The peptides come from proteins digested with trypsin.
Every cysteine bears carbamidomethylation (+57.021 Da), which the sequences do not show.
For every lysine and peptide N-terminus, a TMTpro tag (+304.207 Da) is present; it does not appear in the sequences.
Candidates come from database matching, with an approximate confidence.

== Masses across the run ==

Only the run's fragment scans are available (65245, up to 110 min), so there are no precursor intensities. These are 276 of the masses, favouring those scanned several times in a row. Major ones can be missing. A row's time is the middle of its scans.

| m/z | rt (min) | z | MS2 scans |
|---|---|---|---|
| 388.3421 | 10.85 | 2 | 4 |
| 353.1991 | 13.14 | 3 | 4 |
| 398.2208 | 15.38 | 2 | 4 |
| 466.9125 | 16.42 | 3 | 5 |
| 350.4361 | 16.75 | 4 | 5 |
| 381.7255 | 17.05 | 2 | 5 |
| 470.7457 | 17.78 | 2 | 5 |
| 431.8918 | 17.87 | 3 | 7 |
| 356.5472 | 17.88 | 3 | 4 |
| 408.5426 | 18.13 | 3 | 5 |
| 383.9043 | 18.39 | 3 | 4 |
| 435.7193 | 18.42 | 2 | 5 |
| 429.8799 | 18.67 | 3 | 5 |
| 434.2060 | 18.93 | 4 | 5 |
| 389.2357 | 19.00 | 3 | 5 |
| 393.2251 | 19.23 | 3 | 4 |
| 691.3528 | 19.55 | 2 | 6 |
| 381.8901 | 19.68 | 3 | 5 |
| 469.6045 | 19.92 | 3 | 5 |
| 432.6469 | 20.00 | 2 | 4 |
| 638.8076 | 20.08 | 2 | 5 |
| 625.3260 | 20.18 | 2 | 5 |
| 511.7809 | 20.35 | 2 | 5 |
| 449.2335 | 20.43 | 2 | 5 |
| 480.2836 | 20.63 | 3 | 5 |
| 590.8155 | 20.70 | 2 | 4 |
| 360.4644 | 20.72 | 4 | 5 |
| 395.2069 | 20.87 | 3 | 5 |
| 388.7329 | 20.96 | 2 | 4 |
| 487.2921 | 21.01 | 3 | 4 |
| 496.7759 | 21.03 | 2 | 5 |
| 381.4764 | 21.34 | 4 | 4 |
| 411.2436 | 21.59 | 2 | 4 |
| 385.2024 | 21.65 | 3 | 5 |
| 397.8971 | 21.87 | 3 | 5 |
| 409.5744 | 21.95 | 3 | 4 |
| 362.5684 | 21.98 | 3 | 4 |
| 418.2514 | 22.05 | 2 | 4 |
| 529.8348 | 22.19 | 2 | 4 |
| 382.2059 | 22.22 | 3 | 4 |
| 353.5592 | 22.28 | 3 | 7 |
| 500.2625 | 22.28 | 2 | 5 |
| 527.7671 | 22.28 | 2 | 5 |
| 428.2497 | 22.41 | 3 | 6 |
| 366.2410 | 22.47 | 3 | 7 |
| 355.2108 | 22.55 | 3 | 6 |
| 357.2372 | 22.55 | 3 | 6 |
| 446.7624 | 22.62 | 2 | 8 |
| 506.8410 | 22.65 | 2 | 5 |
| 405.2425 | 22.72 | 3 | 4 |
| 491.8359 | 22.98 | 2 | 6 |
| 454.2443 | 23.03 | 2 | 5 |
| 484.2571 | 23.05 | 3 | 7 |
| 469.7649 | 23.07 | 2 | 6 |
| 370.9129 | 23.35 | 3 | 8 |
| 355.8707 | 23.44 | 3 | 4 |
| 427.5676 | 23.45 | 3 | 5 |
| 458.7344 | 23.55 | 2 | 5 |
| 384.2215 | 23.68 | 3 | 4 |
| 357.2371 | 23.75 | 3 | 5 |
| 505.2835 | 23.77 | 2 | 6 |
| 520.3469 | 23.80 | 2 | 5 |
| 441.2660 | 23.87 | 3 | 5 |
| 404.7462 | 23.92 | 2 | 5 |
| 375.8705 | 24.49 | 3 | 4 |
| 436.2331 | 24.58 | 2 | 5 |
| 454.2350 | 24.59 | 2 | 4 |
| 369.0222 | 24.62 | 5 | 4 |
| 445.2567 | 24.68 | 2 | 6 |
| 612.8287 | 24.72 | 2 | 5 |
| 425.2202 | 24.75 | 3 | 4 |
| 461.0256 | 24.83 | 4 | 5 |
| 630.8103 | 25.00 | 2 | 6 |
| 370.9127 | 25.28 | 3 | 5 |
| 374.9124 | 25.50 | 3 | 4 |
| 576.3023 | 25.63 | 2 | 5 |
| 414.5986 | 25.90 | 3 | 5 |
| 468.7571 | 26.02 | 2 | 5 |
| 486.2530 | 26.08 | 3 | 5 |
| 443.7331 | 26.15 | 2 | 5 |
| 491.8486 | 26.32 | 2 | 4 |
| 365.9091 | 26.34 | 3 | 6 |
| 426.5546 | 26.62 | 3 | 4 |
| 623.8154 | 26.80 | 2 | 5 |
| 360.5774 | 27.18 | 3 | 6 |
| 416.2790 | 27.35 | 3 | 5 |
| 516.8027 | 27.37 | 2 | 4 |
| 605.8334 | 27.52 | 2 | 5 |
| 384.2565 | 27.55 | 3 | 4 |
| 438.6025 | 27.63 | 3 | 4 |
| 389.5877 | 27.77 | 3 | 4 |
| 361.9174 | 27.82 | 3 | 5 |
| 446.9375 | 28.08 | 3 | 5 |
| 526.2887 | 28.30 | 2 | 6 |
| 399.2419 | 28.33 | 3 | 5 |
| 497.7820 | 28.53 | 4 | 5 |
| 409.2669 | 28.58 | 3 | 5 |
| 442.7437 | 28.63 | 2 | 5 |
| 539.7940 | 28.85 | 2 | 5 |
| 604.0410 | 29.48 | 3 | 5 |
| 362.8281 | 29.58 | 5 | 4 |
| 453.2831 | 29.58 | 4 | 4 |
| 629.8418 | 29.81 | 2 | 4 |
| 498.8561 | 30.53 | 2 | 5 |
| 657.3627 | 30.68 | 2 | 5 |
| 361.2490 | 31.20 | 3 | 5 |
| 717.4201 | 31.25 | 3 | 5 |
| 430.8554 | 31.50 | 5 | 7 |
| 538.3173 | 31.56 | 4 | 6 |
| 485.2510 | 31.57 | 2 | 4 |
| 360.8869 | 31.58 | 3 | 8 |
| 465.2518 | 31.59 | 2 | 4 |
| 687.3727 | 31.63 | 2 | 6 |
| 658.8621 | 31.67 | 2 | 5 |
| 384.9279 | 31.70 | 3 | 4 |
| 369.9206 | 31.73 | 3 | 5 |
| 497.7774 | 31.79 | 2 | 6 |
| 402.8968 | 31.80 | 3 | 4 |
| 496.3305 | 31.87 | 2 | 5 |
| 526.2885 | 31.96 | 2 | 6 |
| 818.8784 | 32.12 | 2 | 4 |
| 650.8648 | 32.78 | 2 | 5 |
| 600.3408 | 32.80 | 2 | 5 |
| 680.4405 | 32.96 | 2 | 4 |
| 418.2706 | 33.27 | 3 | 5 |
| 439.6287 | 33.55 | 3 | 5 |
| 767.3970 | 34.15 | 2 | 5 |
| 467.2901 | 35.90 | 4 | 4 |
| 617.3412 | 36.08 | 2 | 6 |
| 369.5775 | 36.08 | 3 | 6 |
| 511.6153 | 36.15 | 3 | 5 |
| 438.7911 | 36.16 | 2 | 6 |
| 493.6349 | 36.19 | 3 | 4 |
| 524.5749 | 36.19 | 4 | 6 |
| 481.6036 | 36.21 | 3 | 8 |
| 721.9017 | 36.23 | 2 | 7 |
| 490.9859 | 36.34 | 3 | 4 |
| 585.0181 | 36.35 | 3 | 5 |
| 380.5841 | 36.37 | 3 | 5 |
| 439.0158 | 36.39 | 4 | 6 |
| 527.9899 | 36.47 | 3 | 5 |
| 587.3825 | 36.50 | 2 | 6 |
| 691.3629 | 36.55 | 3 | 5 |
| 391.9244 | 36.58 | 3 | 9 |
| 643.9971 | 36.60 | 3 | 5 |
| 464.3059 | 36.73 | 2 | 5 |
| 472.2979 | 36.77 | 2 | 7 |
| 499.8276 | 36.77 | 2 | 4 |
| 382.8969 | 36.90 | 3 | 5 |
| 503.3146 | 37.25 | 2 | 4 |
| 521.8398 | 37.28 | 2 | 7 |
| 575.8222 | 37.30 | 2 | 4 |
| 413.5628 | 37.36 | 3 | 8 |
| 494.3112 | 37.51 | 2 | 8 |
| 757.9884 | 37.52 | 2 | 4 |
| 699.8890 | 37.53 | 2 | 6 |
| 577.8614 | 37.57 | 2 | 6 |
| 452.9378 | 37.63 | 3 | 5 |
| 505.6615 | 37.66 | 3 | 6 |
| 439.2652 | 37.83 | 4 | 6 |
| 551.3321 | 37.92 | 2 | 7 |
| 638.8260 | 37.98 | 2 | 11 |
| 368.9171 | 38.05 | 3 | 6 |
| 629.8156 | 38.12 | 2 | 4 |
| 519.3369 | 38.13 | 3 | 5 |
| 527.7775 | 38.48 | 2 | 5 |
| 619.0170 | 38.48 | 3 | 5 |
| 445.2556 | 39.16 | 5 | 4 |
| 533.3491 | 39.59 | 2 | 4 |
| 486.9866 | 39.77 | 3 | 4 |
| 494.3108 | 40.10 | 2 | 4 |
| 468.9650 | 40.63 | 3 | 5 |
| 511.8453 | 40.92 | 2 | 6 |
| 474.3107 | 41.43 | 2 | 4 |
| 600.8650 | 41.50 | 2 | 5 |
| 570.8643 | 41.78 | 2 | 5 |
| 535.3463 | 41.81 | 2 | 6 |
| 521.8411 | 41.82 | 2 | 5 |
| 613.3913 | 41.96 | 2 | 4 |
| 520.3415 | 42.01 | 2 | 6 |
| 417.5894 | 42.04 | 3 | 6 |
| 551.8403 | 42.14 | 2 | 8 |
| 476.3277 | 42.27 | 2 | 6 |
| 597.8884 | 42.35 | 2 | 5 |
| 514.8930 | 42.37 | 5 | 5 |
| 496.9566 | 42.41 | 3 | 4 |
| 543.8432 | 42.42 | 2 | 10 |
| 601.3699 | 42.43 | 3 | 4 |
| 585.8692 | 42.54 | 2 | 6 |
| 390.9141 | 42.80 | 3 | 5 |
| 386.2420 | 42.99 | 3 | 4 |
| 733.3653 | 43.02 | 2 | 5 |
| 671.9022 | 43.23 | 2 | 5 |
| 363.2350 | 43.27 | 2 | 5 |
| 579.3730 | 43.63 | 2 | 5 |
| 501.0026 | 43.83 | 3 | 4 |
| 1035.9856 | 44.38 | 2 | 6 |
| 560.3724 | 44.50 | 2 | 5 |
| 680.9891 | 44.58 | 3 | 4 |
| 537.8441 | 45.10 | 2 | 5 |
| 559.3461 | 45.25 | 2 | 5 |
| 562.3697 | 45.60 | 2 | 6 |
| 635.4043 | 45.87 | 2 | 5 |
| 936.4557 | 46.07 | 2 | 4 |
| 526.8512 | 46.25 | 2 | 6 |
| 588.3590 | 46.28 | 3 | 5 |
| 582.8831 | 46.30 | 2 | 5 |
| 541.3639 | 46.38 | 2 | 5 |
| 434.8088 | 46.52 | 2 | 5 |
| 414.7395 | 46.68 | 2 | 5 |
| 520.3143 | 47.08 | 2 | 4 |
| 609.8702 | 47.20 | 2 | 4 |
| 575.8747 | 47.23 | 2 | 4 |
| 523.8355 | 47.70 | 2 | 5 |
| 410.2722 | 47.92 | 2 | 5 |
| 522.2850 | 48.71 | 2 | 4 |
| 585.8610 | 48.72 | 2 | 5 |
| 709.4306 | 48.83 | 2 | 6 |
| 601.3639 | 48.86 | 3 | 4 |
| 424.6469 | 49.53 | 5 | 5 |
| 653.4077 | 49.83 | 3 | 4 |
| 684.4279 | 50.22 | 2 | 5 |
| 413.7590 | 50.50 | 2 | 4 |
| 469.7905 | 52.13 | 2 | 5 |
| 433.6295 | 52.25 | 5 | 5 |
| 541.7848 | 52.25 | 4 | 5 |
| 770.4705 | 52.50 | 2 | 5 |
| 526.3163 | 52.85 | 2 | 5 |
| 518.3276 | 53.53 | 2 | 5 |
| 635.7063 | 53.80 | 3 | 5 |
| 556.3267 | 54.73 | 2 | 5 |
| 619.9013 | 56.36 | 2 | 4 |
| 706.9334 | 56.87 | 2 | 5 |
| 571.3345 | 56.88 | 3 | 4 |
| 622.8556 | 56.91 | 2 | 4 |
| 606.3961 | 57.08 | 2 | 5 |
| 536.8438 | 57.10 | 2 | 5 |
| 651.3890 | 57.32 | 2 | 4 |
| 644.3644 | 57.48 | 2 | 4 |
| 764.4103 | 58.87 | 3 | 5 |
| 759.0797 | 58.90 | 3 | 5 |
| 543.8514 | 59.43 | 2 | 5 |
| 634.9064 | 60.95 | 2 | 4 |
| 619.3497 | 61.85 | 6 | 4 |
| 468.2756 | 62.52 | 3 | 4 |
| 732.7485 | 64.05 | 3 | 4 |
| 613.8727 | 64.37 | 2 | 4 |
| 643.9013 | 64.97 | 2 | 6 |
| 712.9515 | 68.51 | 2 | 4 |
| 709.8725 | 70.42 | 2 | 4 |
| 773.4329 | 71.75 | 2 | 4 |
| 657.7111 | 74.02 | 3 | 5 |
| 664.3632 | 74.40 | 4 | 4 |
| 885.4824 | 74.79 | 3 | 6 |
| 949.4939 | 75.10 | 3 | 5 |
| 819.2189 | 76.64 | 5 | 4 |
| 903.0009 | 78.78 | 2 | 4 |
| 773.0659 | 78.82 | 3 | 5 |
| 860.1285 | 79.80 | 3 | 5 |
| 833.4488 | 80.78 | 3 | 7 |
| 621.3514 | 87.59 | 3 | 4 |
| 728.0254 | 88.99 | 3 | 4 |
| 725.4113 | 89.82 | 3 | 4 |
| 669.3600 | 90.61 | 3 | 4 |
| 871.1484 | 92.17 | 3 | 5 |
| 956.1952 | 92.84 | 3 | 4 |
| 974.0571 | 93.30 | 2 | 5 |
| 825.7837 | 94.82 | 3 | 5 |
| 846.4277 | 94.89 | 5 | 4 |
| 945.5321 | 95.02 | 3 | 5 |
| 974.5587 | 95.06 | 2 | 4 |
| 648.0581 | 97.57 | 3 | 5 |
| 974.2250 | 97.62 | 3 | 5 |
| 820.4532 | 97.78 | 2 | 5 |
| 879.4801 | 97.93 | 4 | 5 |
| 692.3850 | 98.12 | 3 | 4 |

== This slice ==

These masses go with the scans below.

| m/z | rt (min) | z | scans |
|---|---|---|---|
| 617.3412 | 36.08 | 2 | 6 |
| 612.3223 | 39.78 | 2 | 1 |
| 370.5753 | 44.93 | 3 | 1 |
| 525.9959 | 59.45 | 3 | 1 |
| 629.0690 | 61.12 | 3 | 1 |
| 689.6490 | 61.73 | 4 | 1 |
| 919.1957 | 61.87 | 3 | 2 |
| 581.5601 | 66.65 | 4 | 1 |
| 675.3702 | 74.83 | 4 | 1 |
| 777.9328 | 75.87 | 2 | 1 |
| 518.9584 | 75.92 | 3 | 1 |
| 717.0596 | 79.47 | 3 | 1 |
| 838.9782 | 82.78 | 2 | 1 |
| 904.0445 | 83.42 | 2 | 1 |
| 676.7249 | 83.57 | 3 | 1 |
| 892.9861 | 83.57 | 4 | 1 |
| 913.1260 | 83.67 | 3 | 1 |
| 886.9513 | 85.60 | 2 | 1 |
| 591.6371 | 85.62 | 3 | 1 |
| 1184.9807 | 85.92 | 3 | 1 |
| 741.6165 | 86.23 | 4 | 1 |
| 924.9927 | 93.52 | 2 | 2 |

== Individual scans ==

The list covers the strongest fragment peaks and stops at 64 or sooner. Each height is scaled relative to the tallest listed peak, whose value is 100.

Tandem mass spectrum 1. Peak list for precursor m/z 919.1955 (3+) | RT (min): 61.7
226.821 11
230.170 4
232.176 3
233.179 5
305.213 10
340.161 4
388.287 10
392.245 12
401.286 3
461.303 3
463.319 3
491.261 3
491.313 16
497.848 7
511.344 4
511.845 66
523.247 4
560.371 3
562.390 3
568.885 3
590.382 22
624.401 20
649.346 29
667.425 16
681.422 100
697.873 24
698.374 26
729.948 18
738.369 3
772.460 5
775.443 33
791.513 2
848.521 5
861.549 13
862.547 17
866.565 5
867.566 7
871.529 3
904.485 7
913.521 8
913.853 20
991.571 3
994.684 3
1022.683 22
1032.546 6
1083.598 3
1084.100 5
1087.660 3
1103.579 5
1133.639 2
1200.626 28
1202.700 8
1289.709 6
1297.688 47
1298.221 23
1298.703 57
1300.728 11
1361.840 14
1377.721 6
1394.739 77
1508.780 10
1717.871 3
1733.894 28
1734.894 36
Likeliest peptide: SVVKPQNPPPAQEPNYLLR (prob. 0.99)
Peak identities:
whole tag: 305.213
internal PQN: 340.161
b1: 392.245
y3: 401.286
a2: 463.319
internal PPPAQ: 491.261
b2: 491.313
b4(2+): 511.845
internal PPAQE: 523.247
b5(2+): 560.371
a3: 562.390
b3: 590.382
b6(2+): 624.401
y11(2+): 649.346
b7(2+): 681.422
y12(2+): 697.873
y12(2+) isotope: 698.374
b8(2+): 729.948
internal KPQN: 772.460
y6: 775.443
y7: 904.485
parent-NH3(3+): 913.521
parent-NH3(3+) isotope: 913.853
a4: 994.684
b4: 1022.683
y8: 1032.546
y16(2+): 1083.598
y16(2+) isotope: 1084.100
y9: 1103.579
y10: 1200.626
y11: 1297.688
y11 isotope: 1298.703
b7: 1361.840
y12-NH3: 1377.721
y12: 1394.739
y13: 1508.780
y15: 1733.894
y15 isotope: 1734.894

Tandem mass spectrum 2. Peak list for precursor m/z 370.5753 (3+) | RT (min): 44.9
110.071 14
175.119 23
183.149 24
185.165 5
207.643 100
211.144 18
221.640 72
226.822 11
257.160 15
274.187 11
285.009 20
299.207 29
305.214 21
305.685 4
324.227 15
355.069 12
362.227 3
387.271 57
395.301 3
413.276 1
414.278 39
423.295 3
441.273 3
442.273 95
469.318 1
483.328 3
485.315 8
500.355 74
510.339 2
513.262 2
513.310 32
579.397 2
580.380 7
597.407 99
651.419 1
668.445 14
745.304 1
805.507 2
Likeliest peptide: HAPLLVR (prob. 0.99)
Peak identities:
Imm-H: 110.071
y1: 175.119
internal PL-CO: 183.149
internal PL: 211.144
b1(2+): 221.640
b2(2+): 257.160
y2: 274.187
y5(2+): 299.207
whole tag: 305.214
b3(2+): 305.685
internal PLL: 324.227
b4(2+): 362.227
y3: 387.271
a1: 414.278
internal PLLV: 423.295
b1: 442.273
y4-NH3: 483.328
a2: 485.315
y4: 500.355
b2: 513.310
y5-NH3: 580.380
y5: 597.407
y6-NH3: 651.419
y6: 668.445

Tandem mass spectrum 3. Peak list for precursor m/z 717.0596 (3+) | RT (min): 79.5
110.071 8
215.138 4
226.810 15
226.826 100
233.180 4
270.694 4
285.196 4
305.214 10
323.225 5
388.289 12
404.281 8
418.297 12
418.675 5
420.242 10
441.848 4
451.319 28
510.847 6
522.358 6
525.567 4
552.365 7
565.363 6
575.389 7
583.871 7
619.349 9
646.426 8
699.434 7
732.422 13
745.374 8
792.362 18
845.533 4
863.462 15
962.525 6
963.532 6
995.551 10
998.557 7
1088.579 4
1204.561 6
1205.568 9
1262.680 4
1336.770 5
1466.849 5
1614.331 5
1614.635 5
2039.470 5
Likeliest peptide: QADLMVVAGTCFTK (prob. 0.99)
Peak identities:
whole tag: 305.214
y1: 451.319
y2: 552.365
b3: 619.349
y3: 699.434
b4: 732.422
b5: 863.462
b6: 962.525
b6 isotope: 963.532
y7: 1088.579

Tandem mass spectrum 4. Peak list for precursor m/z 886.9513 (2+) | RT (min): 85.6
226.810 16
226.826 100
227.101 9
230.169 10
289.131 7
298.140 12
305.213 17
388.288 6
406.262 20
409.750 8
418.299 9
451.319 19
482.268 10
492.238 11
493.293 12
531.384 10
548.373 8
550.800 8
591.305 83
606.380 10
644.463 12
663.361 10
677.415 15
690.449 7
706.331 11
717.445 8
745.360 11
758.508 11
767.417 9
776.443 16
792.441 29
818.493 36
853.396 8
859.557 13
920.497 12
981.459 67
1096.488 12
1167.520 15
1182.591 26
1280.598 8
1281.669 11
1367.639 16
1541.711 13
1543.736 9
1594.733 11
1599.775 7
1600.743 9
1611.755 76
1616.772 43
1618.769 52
Likeliest peptide: TSLADQFDVWMR (prob. 0.99)
Peak identities:
y2-NH3: 289.131
whole tag: 305.213
b1: 406.262
y3: 492.238
b2: 493.293
y4: 591.305
b3: 606.380
b4: 677.415
y5: 706.331
b5: 792.441
y6: 853.396
b6: 920.497
y7: 981.459
y8: 1096.488
y9: 1167.520
b8: 1182.591
y10: 1280.598
b9: 1281.669
y11: 1367.639

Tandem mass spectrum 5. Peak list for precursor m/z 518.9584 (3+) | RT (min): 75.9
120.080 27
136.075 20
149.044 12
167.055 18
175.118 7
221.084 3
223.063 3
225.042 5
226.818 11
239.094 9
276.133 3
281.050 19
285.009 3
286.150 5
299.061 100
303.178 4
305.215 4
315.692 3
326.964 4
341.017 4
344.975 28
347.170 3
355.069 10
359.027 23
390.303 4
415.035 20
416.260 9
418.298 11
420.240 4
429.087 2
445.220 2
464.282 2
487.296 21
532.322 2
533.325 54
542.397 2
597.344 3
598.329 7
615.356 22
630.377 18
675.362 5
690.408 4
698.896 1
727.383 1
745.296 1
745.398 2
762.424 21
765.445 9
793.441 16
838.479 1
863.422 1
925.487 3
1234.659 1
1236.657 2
Likeliest peptide: LDPYFQALQR (prob. 0.99)
Peak identities:
Imm-F: 120.080
Imm-Y: 136.075
y1: 175.118
internal FQ: 276.133
y2-NH3: 286.150
y2: 303.178
whole tag: 305.215
internal FQA: 347.170
a1: 390.303
y3: 416.260
b1: 418.298
y4: 487.296
b2: 533.325
y5-NH3: 598.329
y5: 615.356
b3: 630.377
y6-NH3: 745.398
y6: 762.424
a4: 765.445
b4: 793.441
y7: 925.487

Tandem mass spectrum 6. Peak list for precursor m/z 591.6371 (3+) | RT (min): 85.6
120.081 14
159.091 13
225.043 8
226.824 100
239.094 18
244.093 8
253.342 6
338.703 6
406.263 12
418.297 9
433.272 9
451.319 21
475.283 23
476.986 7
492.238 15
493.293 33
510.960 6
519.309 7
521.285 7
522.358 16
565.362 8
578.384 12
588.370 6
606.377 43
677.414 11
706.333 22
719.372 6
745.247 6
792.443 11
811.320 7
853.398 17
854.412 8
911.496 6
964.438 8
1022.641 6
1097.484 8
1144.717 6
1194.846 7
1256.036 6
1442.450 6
Same neutral mass as scan 4, in a different charge state and at about the same time. Shared peaks include scan 4's b1, b2, b3, b4, b5, y3, y5 and y6.
Likeliest peptide: TSLADQFDVWMR (prob. 0.99)
Peak identities:
Imm-F: 120.081
Imm-W: 159.091
internal DQ: 244.093
b1: 406.263
b2-H2O: 475.283
y3: 492.238
b2: 493.293
a3: 578.384
b3-H2O: 588.370
b3: 606.377
b4: 677.414
y5: 706.333
b5: 792.443
y6: 853.398
y7-NH3: 964.438

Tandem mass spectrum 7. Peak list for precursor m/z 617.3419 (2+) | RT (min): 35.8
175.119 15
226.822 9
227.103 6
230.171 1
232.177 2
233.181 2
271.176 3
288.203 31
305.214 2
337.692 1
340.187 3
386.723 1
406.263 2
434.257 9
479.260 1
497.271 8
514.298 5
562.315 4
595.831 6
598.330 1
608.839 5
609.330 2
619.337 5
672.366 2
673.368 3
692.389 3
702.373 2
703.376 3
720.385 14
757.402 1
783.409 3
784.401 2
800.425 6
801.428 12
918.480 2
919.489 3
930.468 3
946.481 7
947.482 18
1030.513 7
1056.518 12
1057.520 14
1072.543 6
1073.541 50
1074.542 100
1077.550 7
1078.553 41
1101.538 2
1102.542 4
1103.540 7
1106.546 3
Likeliest peptide: EQGTPEIR (prob. 0.99)
Peak identities:
y1: 175.119
y2-NH3: 271.176
y2: 288.203
whole tag: 305.214
internal PEI: 340.187
a1: 406.263
b1: 434.257
y4-NH3: 497.271
y4: 514.298
b2: 562.315
b3: 619.337
y6: 672.366
a4: 692.389
b4-H2O: 702.373
b4: 720.385
y7: 800.425
a6: 918.480
b6: 946.481

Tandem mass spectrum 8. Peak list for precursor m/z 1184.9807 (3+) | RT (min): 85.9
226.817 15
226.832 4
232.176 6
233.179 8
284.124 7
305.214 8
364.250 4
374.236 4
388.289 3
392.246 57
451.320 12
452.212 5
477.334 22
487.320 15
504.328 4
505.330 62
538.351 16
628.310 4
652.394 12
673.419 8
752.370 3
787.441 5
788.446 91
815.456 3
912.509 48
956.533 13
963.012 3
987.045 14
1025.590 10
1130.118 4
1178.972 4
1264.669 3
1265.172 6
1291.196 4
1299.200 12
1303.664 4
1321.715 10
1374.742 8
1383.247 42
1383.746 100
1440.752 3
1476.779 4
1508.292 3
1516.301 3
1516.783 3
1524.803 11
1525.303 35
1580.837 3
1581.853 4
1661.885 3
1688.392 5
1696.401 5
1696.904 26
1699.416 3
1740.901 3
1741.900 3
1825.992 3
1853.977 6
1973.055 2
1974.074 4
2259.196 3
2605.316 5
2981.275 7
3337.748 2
Likeliest peptide: SIPADPAPELGLDTSRPIMYVLPYNSK (prob. 0.99)
Peak identities:
internal PAD: 284.124
whole tag: 305.214
a1: 364.250
b1: 392.246
y1: 451.320
internal PADPA: 452.212
a2: 477.334
b2-H2O: 487.320
b2: 505.330
y2: 538.351
y3: 652.394
b4: 673.419
b5: 788.446
y4: 815.456
y5: 912.509
b7: 956.533
b16(2+): 963.012
y14(2+): 987.045
y6: 1025.590
parent-H2O(3+): 1178.972
b21(2+): 1264.669
b21(2+) isotope: 1265.172
y20(2+): 1299.200
y22-NH3(2+): 1374.742
y22(2+): 1383.247
y22(2+) isotope: 1383.746
y23(2+): 1440.752
b25(2+): 1508.292
y25-NH3(2+): 1516.301
y25(2+): 1524.803
y25(2+) isotope: 1525.303
b13: 1580.837
b13 isotope: 1581.853

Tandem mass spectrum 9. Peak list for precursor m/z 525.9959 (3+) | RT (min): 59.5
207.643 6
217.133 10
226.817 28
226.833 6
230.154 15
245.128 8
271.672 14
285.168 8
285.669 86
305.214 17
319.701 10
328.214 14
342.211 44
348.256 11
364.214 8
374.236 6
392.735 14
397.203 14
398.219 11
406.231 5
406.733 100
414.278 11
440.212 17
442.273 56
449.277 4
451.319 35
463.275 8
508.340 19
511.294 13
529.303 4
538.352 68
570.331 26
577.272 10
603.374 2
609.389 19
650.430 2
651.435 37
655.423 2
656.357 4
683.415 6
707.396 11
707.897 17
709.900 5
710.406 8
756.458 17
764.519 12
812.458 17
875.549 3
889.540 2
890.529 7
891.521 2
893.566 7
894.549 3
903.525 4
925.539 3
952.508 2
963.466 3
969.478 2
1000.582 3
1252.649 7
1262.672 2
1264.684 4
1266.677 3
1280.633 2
Likeliest peptide: HQLEILSK (prob. 0.99)
Peak identities:
b2(2+): 285.669
whole tag: 305.214
b3(2+): 342.211
b4-NH3(2+): 398.219
b4(2+): 406.733
a1: 414.278
b1: 442.273
y1: 451.319
b5(2+): 463.275
y2: 538.352
b2: 570.331
y3: 651.435
a3: 655.423
b3: 683.415
y4: 764.519
b4: 812.458
y5-H2O: 875.549
y5: 893.566
b5: 925.539

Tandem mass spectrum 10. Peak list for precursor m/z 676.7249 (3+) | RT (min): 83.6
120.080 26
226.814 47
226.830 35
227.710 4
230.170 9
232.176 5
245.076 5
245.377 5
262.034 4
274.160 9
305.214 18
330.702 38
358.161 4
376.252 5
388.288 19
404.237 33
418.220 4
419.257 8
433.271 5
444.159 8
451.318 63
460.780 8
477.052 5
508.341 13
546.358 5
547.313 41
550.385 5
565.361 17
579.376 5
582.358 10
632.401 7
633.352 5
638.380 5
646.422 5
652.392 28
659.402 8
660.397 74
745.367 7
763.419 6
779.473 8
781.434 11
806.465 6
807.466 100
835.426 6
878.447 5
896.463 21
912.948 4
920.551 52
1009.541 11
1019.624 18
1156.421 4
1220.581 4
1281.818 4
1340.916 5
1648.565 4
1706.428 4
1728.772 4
Likeliest peptide: NQLFIVLDESNK (prob. 0.99)
Peak identities:
Imm-F: 120.080
internal DE: 245.076
whole tag: 305.214
internal LDE: 358.161
b1: 419.257
y1: 451.318
b2: 547.313
y2: 565.361
a3: 632.401
y3: 652.392
b3: 660.397
y4-H2O: 763.419
a4: 779.473
y4: 781.434
b4: 807.466
y5-H2O: 878.447
y5: 896.463
b5: 920.551
y6: 1009.541
b6: 1019.624

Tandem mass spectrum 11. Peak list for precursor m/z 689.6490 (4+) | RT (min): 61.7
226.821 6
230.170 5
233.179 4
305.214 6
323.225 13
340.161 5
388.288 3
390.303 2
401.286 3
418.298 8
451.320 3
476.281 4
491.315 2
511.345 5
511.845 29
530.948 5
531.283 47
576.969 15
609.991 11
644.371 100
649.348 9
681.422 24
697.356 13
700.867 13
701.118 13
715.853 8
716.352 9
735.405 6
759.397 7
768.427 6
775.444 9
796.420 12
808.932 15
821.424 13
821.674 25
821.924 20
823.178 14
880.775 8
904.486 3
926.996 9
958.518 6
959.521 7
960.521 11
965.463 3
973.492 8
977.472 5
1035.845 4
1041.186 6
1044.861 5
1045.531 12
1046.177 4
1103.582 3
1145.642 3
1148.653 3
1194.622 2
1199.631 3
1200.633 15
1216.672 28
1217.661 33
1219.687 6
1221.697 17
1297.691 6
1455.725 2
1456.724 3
Same neutral mass as scan 1, at another charge and at about the same time. Recurring here: that scan's b7(2+), y3, y6, y7, y9, y10, y11 and y11(2+).
Likeliest peptide: SVVKPQNPPPAQEPNYLLR (prob. 0.90)
Peak identities:
whole tag: 305.214
y3: 401.286
b2: 491.315
b4(2+): 511.845
y11(2+): 649.348
b7(2+): 681.422
y6: 775.444
y7: 904.486
y9: 1103.582
y10: 1200.633
y11: 1297.691

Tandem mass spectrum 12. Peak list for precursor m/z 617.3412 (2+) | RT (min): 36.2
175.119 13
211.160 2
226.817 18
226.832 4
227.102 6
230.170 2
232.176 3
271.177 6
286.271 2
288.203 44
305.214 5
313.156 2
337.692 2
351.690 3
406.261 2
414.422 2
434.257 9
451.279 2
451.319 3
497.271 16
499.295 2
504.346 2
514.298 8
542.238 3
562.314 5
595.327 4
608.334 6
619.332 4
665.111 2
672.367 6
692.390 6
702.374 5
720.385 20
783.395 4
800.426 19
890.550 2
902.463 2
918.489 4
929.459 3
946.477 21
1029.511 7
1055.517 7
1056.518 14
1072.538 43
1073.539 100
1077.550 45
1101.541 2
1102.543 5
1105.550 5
The same precursor as scan 7 and at about the same time. Shared peaks include that scan's b3, b4, b6, y1, y2, y4, y6 and y7.
Likeliest peptide: EQGTPEIR (prob. 0.99)
Peak identities:
y1: 175.119
y2-NH3: 271.177
y2: 288.203
whole tag: 305.214
a1: 406.261
b1: 434.257
y4-NH3: 497.271
y4: 514.298
b2: 562.314
parent-H2O(2+): 608.334
b3: 619.332
y6: 672.367
a4: 692.390
b4-H2O: 702.374
b4: 720.385
y7-NH3: 783.395
y7: 800.426
a6: 918.489
b6-NH3: 929.459
b6: 946.477

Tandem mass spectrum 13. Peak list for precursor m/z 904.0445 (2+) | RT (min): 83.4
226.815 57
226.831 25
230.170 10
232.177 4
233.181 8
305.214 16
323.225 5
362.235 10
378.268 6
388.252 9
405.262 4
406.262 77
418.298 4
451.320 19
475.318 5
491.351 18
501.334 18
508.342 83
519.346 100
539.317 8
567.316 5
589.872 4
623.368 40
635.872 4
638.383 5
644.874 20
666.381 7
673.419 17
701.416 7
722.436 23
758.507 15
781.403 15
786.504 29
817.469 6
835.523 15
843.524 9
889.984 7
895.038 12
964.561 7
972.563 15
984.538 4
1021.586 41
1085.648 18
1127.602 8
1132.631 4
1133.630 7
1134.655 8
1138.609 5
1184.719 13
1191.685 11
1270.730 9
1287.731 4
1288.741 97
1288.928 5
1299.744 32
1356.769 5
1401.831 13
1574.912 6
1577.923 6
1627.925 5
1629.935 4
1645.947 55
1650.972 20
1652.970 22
Likeliest peptide: TLPGIGELVDGK (prob. 0.99)
Peak identities:
whole tag: 305.214
a1: 378.268
b1: 406.262
y1: 451.320
a2: 491.351
b2-H2O: 501.334
y2: 508.342
b2: 519.346
internal PGIGEL: 567.316
y3: 623.368
y10-H2O(2+): 635.872
y10(2+): 644.874
b4: 673.419
y11(2+): 701.416
y4: 722.436
a5: 758.507
b5: 786.504
y5: 835.523
b6: 843.524
parent-H2O(2+): 895.038
y6: 964.561
b7: 972.563
y7: 1021.586
b8: 1085.648
b9: 1184.719
y9: 1191.685
y10-H2O: 1270.730
y10: 1288.741
b10: 1299.744
b11: 1356.769
y11: 1401.831

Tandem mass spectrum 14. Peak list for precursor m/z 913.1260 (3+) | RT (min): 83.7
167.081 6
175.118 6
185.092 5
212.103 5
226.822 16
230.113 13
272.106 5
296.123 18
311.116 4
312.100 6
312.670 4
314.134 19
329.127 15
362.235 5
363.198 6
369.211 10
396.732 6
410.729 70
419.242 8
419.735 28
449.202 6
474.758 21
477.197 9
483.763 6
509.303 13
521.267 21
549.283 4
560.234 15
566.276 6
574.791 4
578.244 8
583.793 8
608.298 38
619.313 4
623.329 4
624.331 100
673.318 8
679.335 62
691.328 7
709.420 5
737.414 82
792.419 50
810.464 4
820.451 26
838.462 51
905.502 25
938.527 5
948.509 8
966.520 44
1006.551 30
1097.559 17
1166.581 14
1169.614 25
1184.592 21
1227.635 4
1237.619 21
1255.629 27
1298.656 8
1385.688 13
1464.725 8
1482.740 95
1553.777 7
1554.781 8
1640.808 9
Likeliest peptide: GFDLTQMSAPSEYTLIASGTSTR (prob. 0.99)
Peak identities:
internal PS-H2O: 167.081
y1: 175.118
internal PS: 185.092
internal TQ-H2O: 212.103
internal TQ: 230.113
internal PSE-H2O: 296.123
internal PSE: 314.134
b1: 362.235
y3: 363.198
internal PSEY: 477.197
b2: 509.303
y5: 521.267
internal PSEYT: 578.244
y6: 608.298
b3: 624.331
y7: 679.335
internal PSEYTL: 691.328
a4: 709.420
b4: 737.414
y8: 792.419
a5: 810.464
b5-H2O: 820.451
b5: 838.462
y9: 905.502
a6: 938.527
b6-H2O: 948.509
b6: 966.520
y10: 1006.551
b7: 1097.559
b8-H2O: 1166.581
y11: 1169.614
b8: 1184.592
a9: 1227.635
b9-H2O: 1237.619
b9: 1255.629
y12: 1298.656
y13: 1385.688
y14-H2O: 1464.725
y14: 1482.740
y15: 1553.777
y15 isotope: 1554.781
y16: 1640.808

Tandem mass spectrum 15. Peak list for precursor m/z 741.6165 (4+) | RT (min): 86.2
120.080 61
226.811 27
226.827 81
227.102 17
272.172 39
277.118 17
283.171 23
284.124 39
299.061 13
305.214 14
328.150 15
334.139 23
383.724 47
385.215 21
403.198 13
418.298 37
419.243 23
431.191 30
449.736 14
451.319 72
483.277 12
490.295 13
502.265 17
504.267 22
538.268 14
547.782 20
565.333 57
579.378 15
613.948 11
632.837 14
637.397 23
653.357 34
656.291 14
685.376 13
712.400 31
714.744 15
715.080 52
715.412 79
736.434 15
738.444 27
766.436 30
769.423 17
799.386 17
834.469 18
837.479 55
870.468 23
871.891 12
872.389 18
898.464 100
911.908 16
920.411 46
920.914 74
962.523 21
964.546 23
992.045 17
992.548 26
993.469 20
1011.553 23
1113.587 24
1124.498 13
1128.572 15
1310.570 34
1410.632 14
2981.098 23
Likeliest peptide: IM[+15.9949]FGEILPGEFVGEMGHFNHEPR (prob. 0.99)
Peak identities:
Imm-F: 120.080
y2: 272.172
internal PGE: 284.124
whole tag: 305.214
internal FGE: 334.139
b1: 418.298
internal PGEF: 431.191
y4: 538.268
b2: 565.333
y16(3+): 613.948
b3: 712.400
b4: 769.423
y6: 799.386
b5-CH4SO: 834.469
a5: 870.468
y15(2+): 871.891
y15(2+) isotope: 872.389
b5: 898.464
y16-NH3(2+): 911.908
y16(2+): 920.411
y16(2+) isotope: 920.914
y8: 993.469
b6: 1011.553
y9: 1124.498
y11: 1310.570

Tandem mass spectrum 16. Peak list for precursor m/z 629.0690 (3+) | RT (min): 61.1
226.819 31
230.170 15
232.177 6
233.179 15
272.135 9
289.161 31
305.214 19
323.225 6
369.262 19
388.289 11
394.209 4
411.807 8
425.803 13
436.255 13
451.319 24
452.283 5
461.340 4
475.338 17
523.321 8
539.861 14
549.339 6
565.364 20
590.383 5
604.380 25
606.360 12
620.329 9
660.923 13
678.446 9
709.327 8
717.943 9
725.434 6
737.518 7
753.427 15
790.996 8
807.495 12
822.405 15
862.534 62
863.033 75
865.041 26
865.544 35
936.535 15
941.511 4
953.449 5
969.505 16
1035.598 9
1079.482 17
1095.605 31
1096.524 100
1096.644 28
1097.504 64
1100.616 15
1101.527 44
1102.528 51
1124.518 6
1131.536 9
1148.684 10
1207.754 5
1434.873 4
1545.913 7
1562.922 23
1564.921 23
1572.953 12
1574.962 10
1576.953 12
Likeliest peptide: KIVEELNK (prob. 0.99)
Peak identities:
whole tag: 305.214
b1(2+): 369.262
b2(2+): 425.803
y1: 451.319
b3(2+): 475.338
b4(2+): 539.861
y2: 565.364
b5(2+): 604.380
b6(2+): 660.923
y3: 678.446
b7(2+): 717.943
b1: 737.518
y4: 807.495
y5: 936.535
y6: 1035.598
y7: 1148.684
b5: 1207.754
b7: 1434.873
Further peaks fit a co-eluting peptide: MLGFSENR (2+, m/z 629.33): y2 289.161, b2 549.339, b3 606.360, y6 709.327, b4 753.427, y7 822.405, b6 969.505

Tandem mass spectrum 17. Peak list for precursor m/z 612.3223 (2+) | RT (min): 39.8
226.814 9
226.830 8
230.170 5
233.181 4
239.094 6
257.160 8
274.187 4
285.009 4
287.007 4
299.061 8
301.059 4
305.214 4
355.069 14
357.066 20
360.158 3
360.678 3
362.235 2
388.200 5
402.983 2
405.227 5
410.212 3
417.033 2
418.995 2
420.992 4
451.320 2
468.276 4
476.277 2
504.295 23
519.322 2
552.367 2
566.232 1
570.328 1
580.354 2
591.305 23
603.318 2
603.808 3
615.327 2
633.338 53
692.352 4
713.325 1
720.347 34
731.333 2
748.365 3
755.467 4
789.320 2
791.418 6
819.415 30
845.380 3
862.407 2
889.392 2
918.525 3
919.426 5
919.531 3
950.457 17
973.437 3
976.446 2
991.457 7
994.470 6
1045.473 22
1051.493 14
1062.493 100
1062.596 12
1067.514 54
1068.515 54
Likeliest peptide: GNDEVMVR (prob. 0.99)
Peak identities:
y2-NH3: 257.160
y2: 274.187
whole tag: 305.214
internal EVM: 360.158
b1: 362.235
y3-NH3: 388.200
y3: 405.227
b2: 476.277
y4: 504.295
b3: 591.305
parent-H2O(2+): 603.318
parent-NH3(2+): 603.808
y5-H2O: 615.327
y5: 633.338
a4: 692.352
b4: 720.347
y6-NH3: 731.333
y6: 748.365
a5: 791.418
b5: 819.415
y7-NH3: 845.380
y7: 862.407
b6: 950.457

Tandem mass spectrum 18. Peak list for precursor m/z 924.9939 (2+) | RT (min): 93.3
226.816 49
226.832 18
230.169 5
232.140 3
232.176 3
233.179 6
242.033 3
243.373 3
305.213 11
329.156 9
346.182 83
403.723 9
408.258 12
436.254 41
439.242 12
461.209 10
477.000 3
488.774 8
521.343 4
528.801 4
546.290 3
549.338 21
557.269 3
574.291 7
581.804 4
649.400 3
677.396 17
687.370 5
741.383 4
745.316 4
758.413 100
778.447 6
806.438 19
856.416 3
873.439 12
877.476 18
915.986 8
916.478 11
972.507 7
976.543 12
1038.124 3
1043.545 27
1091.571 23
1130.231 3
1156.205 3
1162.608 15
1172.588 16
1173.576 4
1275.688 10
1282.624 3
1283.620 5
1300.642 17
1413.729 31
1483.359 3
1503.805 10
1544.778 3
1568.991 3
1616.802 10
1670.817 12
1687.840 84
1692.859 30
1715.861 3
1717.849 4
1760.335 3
Likeliest peptide: MLQEAVDALLDNGR (prob. 0.99)
Peak identities:
y2: 232.140
whole tag: 305.213
y3-NH3: 329.156
y3: 346.182
a1: 408.258
b1: 436.254
y4: 461.209
a2: 521.343
b2: 549.338
y5-NH3: 557.269
y5: 574.291
a3: 649.400
b3: 677.396
y6: 687.370
y7-NH3: 741.383
y7: 758.413
a4: 778.447
b4: 806.438
y8-NH3: 856.416
y8: 873.439
b5: 877.476
parent-H2O(2+): 915.986
parent-NH3(2+): 916.478
y9: 972.507
b6: 976.543
y10: 1043.545
b7: 1091.571
b8: 1162.608
y11: 1172.588
b9: 1275.688
y12-H2O: 1282.624
y12-NH3: 1283.620
y12: 1300.642
y13: 1413.729
b11: 1503.805

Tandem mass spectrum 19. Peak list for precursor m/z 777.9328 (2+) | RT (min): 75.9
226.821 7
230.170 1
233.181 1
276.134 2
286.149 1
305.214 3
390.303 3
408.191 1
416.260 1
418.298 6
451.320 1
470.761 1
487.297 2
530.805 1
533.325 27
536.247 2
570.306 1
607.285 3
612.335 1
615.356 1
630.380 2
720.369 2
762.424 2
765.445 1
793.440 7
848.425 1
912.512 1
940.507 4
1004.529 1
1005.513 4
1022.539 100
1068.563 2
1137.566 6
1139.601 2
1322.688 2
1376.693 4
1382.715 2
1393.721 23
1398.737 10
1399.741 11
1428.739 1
Same neutral mass as scan 5, in a different charge state and at about the same time. The peaks in common include scan 5's b1, b2, b3, b4, y3, y4, y5 and y6.
Likeliest peptide: LDPYFQALQR (prob. 0.99)
Peak identities:
internal FQ: 276.134
y2-NH3: 286.149
whole tag: 305.214
a1: 390.303
internal PYF: 408.191
y3: 416.260
b1: 418.298
y4: 487.297
b2: 533.325
internal PYFQ: 536.247
internal PYFQA: 607.285
y5: 615.356
b3: 630.380
internal PYFQAL: 720.369
y6: 762.424
a4: 765.445
b4: 793.440
a5: 912.512
b5: 940.507
y8-NH3: 1005.513
y8: 1022.539
b6: 1068.563
y9: 1137.566
b7: 1139.601

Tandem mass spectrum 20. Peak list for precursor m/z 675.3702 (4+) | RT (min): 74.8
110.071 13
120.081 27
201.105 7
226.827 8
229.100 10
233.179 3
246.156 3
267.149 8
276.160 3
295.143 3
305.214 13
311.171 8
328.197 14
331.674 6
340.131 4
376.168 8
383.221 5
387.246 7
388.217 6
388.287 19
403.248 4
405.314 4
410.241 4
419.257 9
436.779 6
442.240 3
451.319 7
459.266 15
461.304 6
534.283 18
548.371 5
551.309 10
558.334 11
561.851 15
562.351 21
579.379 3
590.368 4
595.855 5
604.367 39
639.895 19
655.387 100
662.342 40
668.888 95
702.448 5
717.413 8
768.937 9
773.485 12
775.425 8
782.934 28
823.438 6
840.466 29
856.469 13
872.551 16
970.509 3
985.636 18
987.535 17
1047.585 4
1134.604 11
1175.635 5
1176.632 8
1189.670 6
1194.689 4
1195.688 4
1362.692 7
Likeliest peptide: NDQLKEPMFFGQPVNVAR (prob. 0.99)
Peak identities:
Imm-F: 120.081
internal PM-CO: 201.105
internal PM: 229.100
y2: 246.156
internal FF-CO: 267.149
internal FF: 295.143
whole tag: 305.214
internal PVN: 311.171
y6(2+): 328.197
internal PMF: 376.168
internal PVNV: 410.241
b1: 419.257
y4-NH3: 442.240
y4: 459.266
b2: 534.283
y5: 558.334
internal KE: 562.351
b5-NH3(2+): 595.855
b5(2+): 604.367
y6: 655.387
b3: 662.342
b6(2+): 668.888
b7(2+): 717.413
b4: 775.425
b8(2+): 782.934
y8-NH3: 823.438
y8: 840.466
b9(2+): 856.469
y9-NH3: 970.509
y9: 987.535
y10: 1134.604
y12: 1362.692

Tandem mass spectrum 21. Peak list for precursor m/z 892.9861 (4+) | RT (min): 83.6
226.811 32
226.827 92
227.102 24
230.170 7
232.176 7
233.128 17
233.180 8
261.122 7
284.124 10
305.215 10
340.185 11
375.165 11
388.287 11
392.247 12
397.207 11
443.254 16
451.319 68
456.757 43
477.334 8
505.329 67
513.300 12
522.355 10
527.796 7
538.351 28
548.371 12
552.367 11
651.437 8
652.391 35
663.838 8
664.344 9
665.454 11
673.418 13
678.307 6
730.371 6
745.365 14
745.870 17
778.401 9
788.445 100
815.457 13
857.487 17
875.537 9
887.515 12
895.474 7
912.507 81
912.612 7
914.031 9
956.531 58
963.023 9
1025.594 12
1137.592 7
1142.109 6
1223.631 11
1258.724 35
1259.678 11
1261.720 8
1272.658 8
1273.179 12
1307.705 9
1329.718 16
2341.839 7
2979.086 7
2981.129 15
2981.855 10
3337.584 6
Against scan 8, the neutral mass is about 16.00 Da heavier. The peaks in common include scan 8's b7, b16(2+), y1, y2, y3, y4, y5 and y6. Moved by the same mass, divided by the ion's charge: that scan's b21(2+) to 1272.658.
Likeliest peptide: SIPADPAPELGLDTSRPIM[+15.9949]YVLPYNSK (prob. 0.99)
Peak identities:
internal PE: 227.102
internal PY-CO: 233.128
internal PY: 261.122
internal PAD: 284.124
whole tag: 305.215
internal PEL: 340.185
internal PYN: 375.165
b1: 392.247
internal IPAD: 397.207
y1: 451.319
y5(2+): 456.757
a2: 477.334
b2: 505.329
y6(2+): 513.300
y2: 538.351
y3: 652.391
b4: 673.418
b5: 788.445
y4: 815.457
y21(3+): 895.474
y5: 912.507
b7: 956.531
b16(2+): 963.023
y6: 1025.594
y17(2+): 1137.592
b21(2+): 1272.658

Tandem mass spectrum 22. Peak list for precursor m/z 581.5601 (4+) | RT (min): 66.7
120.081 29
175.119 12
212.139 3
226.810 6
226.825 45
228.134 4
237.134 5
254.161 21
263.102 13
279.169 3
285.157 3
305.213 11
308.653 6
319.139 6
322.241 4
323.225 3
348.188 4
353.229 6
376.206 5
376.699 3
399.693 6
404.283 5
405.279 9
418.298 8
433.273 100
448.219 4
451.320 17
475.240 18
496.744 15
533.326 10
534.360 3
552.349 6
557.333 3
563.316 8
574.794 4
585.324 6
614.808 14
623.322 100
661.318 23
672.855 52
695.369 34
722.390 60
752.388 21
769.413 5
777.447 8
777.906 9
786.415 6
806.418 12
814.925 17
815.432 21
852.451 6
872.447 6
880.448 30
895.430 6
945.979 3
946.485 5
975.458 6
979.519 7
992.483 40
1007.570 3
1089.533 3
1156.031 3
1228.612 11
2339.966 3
Likeliest peptide: QFDGQVVPRPPHWGGWR (prob. 0.99)
Peak identities:
Imm-F: 120.081
y1: 175.119
internal QV: 228.134
internal PR: 254.161
internal FD: 263.102
internal GQV: 285.157
whole tag: 305.213
internal VPR: 353.229
y6(2+): 399.693
a1: 405.279
b1: 433.273
y7(2+): 448.219
y4: 475.240
y8(2+): 496.744
a2: 552.349
b2-NH3: 563.316
y9(2+): 574.794
internal PRPPH: 585.324
y10-NH3(2+): 614.808
y10(2+): 623.322
y5: 661.318
y11(2+): 672.855
b3: 695.369
y12(2+): 722.390
b4: 752.388
y13-NH3(2+): 777.906
y13(2+): 786.415
y14-NH3(2+): 806.418
y14(2+): 814.925
y14(2+) isotope: 815.432
a5: 852.451
y15(2+): 872.447
b5: 880.448
y7: 895.430
y16(2+): 945.979
y16(2+) isotope: 946.485
y8-NH3: 975.458
b6: 979.519
y8: 992.483
y10-NH3: 1228.612

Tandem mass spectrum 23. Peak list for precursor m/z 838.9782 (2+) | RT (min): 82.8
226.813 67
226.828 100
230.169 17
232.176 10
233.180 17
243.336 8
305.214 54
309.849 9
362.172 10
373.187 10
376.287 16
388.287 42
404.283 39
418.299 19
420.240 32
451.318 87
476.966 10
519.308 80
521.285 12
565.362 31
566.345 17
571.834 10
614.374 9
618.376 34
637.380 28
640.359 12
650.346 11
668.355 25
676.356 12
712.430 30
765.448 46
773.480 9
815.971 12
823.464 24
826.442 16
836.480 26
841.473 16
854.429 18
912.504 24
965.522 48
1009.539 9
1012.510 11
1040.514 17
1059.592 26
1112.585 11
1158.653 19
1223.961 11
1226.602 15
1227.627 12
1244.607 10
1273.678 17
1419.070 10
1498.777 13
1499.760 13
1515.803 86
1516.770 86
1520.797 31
Likeliest peptide: VDVFAEFNK (prob. 0.99)
Peak identities:
whole tag: 305.214
internal DVF: 362.172
a1: 376.287
b1: 404.283
y1: 451.318
b2: 519.308
y6-H2O(2+): 521.285
y2: 565.362
b3: 618.376
y3: 712.430
b4: 765.448
y4-H2O: 823.464
b5: 836.480
y4: 841.473
y5: 912.504
b6: 965.522
y6: 1059.592
b7: 1112.585
y7: 1158.653
y8: 1273.678

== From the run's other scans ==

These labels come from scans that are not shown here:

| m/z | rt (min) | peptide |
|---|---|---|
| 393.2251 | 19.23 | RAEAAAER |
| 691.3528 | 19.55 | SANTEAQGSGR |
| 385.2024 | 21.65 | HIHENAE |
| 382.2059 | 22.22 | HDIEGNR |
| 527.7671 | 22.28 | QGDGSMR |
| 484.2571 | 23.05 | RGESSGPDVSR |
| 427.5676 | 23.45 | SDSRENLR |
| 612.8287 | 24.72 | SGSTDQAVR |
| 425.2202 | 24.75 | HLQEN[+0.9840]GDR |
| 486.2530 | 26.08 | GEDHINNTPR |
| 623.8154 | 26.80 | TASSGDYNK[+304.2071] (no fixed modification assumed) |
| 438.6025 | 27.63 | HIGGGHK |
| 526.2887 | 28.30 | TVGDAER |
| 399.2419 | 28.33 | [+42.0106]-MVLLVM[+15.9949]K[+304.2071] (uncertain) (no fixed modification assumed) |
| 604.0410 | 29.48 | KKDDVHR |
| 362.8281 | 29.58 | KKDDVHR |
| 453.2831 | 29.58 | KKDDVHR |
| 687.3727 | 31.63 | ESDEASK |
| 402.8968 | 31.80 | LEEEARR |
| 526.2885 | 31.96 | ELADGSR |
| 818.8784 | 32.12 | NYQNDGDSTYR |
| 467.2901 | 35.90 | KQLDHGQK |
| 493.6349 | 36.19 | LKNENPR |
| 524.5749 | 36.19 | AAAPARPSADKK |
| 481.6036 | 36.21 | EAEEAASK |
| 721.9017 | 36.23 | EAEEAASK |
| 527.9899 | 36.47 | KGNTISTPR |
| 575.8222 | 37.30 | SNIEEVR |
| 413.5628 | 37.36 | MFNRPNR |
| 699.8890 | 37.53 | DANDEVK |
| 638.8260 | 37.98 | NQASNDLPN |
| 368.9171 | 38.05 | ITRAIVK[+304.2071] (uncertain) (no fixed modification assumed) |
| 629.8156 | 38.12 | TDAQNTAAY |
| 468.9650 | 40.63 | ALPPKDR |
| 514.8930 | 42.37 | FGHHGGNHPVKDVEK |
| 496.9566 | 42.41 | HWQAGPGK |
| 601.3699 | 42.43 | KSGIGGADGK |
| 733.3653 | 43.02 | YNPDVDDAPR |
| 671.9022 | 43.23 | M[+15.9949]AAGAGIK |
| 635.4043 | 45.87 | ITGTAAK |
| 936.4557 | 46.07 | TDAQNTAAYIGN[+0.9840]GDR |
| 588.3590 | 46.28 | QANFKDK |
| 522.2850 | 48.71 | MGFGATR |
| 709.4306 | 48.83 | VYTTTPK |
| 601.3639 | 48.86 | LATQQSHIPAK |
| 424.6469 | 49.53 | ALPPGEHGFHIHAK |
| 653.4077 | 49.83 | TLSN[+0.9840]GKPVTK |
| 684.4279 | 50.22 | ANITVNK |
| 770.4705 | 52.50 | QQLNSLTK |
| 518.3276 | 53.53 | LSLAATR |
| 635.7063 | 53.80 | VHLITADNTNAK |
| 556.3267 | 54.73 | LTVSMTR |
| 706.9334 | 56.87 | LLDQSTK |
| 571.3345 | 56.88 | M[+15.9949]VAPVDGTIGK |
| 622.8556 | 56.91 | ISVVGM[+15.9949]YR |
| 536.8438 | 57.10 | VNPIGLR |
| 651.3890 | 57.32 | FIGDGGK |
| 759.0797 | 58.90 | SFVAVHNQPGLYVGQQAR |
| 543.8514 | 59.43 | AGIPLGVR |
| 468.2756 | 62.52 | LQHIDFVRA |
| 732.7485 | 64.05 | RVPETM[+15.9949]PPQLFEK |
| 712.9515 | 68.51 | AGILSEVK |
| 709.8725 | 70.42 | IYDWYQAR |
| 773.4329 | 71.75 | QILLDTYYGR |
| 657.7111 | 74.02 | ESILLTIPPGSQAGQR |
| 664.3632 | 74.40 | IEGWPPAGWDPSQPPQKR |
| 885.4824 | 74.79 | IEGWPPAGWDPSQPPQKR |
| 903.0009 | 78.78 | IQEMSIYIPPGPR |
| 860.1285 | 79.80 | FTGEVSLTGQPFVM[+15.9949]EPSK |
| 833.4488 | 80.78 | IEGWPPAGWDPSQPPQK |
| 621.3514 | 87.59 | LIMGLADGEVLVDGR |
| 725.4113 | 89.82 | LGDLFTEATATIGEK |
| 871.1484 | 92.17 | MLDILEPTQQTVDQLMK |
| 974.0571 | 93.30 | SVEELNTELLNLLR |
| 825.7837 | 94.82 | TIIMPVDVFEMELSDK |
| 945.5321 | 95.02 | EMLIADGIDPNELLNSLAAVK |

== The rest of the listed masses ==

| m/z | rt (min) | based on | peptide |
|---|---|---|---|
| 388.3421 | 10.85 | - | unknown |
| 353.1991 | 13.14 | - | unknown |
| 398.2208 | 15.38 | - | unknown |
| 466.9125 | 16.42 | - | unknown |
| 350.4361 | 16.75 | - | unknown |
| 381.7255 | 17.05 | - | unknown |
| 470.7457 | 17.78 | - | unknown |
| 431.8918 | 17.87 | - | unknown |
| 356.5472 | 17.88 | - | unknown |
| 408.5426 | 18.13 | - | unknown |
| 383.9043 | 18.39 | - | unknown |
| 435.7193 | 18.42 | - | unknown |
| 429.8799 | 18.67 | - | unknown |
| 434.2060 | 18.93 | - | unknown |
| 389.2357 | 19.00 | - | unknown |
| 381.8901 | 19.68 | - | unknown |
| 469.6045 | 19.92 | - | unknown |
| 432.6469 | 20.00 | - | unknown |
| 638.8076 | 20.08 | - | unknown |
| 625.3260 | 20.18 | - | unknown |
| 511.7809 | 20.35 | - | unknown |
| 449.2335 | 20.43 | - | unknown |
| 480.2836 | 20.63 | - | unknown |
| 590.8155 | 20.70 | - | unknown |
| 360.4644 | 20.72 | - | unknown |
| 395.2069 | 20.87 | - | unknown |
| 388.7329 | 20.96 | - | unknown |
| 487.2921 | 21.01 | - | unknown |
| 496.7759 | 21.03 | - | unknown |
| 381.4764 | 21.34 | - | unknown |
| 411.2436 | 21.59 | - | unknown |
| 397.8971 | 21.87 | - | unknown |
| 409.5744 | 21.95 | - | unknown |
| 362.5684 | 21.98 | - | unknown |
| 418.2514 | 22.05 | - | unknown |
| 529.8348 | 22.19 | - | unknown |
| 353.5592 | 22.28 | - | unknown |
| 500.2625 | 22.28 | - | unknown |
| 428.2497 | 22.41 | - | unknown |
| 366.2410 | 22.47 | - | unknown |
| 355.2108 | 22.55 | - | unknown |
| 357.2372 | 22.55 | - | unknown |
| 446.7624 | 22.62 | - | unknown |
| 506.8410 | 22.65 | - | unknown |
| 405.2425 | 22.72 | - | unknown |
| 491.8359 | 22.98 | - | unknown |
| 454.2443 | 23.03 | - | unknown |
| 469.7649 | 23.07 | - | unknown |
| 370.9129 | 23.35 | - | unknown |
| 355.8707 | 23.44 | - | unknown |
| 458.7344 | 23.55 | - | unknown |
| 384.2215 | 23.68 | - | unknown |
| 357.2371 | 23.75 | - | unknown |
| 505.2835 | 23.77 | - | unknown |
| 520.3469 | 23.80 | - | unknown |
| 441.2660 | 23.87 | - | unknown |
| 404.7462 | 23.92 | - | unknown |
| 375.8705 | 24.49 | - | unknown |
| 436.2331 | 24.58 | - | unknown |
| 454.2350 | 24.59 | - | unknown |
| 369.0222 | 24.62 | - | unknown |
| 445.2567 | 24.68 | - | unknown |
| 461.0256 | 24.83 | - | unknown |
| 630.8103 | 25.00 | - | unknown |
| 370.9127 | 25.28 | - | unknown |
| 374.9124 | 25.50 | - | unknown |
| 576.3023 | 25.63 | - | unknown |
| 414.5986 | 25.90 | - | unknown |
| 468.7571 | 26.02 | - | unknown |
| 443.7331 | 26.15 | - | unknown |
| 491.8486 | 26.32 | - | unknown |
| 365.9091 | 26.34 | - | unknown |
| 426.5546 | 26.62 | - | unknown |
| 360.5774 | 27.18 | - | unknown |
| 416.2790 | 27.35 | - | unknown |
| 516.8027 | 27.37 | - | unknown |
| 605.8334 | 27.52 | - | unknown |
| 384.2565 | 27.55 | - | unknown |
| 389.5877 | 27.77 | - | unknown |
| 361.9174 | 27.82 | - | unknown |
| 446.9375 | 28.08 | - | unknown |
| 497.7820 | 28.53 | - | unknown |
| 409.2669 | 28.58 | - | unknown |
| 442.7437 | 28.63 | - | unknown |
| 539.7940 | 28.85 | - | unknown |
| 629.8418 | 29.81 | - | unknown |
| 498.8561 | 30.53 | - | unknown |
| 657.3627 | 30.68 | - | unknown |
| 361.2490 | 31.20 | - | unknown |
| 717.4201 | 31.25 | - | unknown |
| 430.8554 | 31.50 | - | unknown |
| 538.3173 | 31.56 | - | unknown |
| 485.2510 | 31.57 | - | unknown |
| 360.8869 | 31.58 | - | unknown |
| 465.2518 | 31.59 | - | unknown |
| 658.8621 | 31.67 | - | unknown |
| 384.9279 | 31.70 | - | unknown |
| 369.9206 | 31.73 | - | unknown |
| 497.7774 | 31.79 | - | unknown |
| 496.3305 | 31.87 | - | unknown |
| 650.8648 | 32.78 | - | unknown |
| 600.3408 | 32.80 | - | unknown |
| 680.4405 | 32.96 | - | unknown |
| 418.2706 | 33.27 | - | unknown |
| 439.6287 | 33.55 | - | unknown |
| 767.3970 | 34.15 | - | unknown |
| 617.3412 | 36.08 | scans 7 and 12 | EQGTPEIR |
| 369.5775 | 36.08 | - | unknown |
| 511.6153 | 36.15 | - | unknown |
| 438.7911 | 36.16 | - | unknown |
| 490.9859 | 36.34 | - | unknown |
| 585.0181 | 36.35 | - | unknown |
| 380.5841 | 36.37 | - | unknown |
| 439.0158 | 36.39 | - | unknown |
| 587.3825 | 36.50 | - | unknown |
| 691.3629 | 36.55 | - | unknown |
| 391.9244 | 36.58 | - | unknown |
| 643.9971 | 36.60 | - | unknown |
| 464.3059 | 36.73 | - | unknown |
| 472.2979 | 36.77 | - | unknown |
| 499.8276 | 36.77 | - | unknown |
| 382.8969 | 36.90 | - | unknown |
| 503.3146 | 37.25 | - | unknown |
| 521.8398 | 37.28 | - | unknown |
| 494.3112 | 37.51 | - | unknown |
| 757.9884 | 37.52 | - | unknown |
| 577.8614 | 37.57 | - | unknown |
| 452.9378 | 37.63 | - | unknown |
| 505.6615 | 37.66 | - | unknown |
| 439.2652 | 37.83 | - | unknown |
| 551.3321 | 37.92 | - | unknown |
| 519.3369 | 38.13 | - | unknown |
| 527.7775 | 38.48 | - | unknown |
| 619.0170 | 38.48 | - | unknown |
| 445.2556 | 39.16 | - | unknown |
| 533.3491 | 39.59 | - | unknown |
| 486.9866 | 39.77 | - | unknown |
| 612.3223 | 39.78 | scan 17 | GNDEVMVR |
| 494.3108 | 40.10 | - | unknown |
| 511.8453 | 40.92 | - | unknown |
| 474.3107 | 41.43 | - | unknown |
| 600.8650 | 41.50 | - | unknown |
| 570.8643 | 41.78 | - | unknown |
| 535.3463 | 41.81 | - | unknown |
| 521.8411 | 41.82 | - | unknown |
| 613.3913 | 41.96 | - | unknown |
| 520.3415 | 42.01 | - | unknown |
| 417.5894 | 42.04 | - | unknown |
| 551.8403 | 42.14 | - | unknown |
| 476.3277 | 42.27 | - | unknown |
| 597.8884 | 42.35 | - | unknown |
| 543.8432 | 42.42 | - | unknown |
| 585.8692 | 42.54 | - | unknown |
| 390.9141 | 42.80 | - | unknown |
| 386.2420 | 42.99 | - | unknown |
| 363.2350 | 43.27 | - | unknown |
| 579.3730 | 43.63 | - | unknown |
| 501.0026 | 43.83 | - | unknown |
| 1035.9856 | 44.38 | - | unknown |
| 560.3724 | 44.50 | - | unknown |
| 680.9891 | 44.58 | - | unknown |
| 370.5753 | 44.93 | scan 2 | HAPLLVR |
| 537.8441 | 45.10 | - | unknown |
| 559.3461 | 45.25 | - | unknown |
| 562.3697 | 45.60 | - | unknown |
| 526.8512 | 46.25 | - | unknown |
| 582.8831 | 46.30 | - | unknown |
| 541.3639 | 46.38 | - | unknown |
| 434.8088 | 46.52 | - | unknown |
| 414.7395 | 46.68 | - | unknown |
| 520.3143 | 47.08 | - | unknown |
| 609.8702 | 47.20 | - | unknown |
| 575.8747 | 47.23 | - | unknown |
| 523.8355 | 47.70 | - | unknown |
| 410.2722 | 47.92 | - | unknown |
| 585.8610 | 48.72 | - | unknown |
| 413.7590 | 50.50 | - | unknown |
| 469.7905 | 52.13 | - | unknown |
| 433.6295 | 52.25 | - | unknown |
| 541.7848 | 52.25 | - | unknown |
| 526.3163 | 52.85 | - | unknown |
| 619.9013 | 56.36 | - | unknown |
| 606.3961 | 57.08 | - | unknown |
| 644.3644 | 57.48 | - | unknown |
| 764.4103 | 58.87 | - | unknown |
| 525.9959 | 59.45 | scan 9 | HQLEILSK |
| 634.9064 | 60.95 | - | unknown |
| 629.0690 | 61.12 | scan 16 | KIVEELNK |
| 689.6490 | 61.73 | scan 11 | SVVKPQNPPPAQEPNYLLR |
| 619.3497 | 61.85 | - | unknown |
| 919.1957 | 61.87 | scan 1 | SVVKPQNPPPAQEPNYLLR |
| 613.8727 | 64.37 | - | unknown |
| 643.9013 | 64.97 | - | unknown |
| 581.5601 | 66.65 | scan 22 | QFDGQVVPRPPHWGGWR |
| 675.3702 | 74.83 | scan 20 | NDQLKEPMFFGQPVNVAR |
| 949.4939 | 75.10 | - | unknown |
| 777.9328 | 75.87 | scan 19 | LDPYFQALQR |
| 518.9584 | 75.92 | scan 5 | LDPYFQALQR |
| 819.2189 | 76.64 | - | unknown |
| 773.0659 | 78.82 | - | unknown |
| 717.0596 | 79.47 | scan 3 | QADLMVVAGTCFTK |
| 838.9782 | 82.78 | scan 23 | VDVFAEFNK |
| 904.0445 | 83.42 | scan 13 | TLPGIGELVDGK |
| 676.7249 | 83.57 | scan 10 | NQLFIVLDESNK |
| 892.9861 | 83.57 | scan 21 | SIPADPAPELGLDTSRPIM[+15.9949]YVLPYNSK |
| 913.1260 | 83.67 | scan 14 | GFDLTQMSAPSEYTLIASGTSTR |
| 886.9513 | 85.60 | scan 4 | TSLADQFDVWMR |
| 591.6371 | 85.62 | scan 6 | TSLADQFDVWMR |
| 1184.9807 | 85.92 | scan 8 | SIPADPAPELGLDTSRPIMYVLPYNSK |
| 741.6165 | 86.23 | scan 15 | IM[+15.9949]FGEILPGEFVGEMGHFNHEPR |
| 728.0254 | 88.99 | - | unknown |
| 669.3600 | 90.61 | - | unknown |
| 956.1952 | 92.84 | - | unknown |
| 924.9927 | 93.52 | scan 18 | MLQEAVDALLDNGR |
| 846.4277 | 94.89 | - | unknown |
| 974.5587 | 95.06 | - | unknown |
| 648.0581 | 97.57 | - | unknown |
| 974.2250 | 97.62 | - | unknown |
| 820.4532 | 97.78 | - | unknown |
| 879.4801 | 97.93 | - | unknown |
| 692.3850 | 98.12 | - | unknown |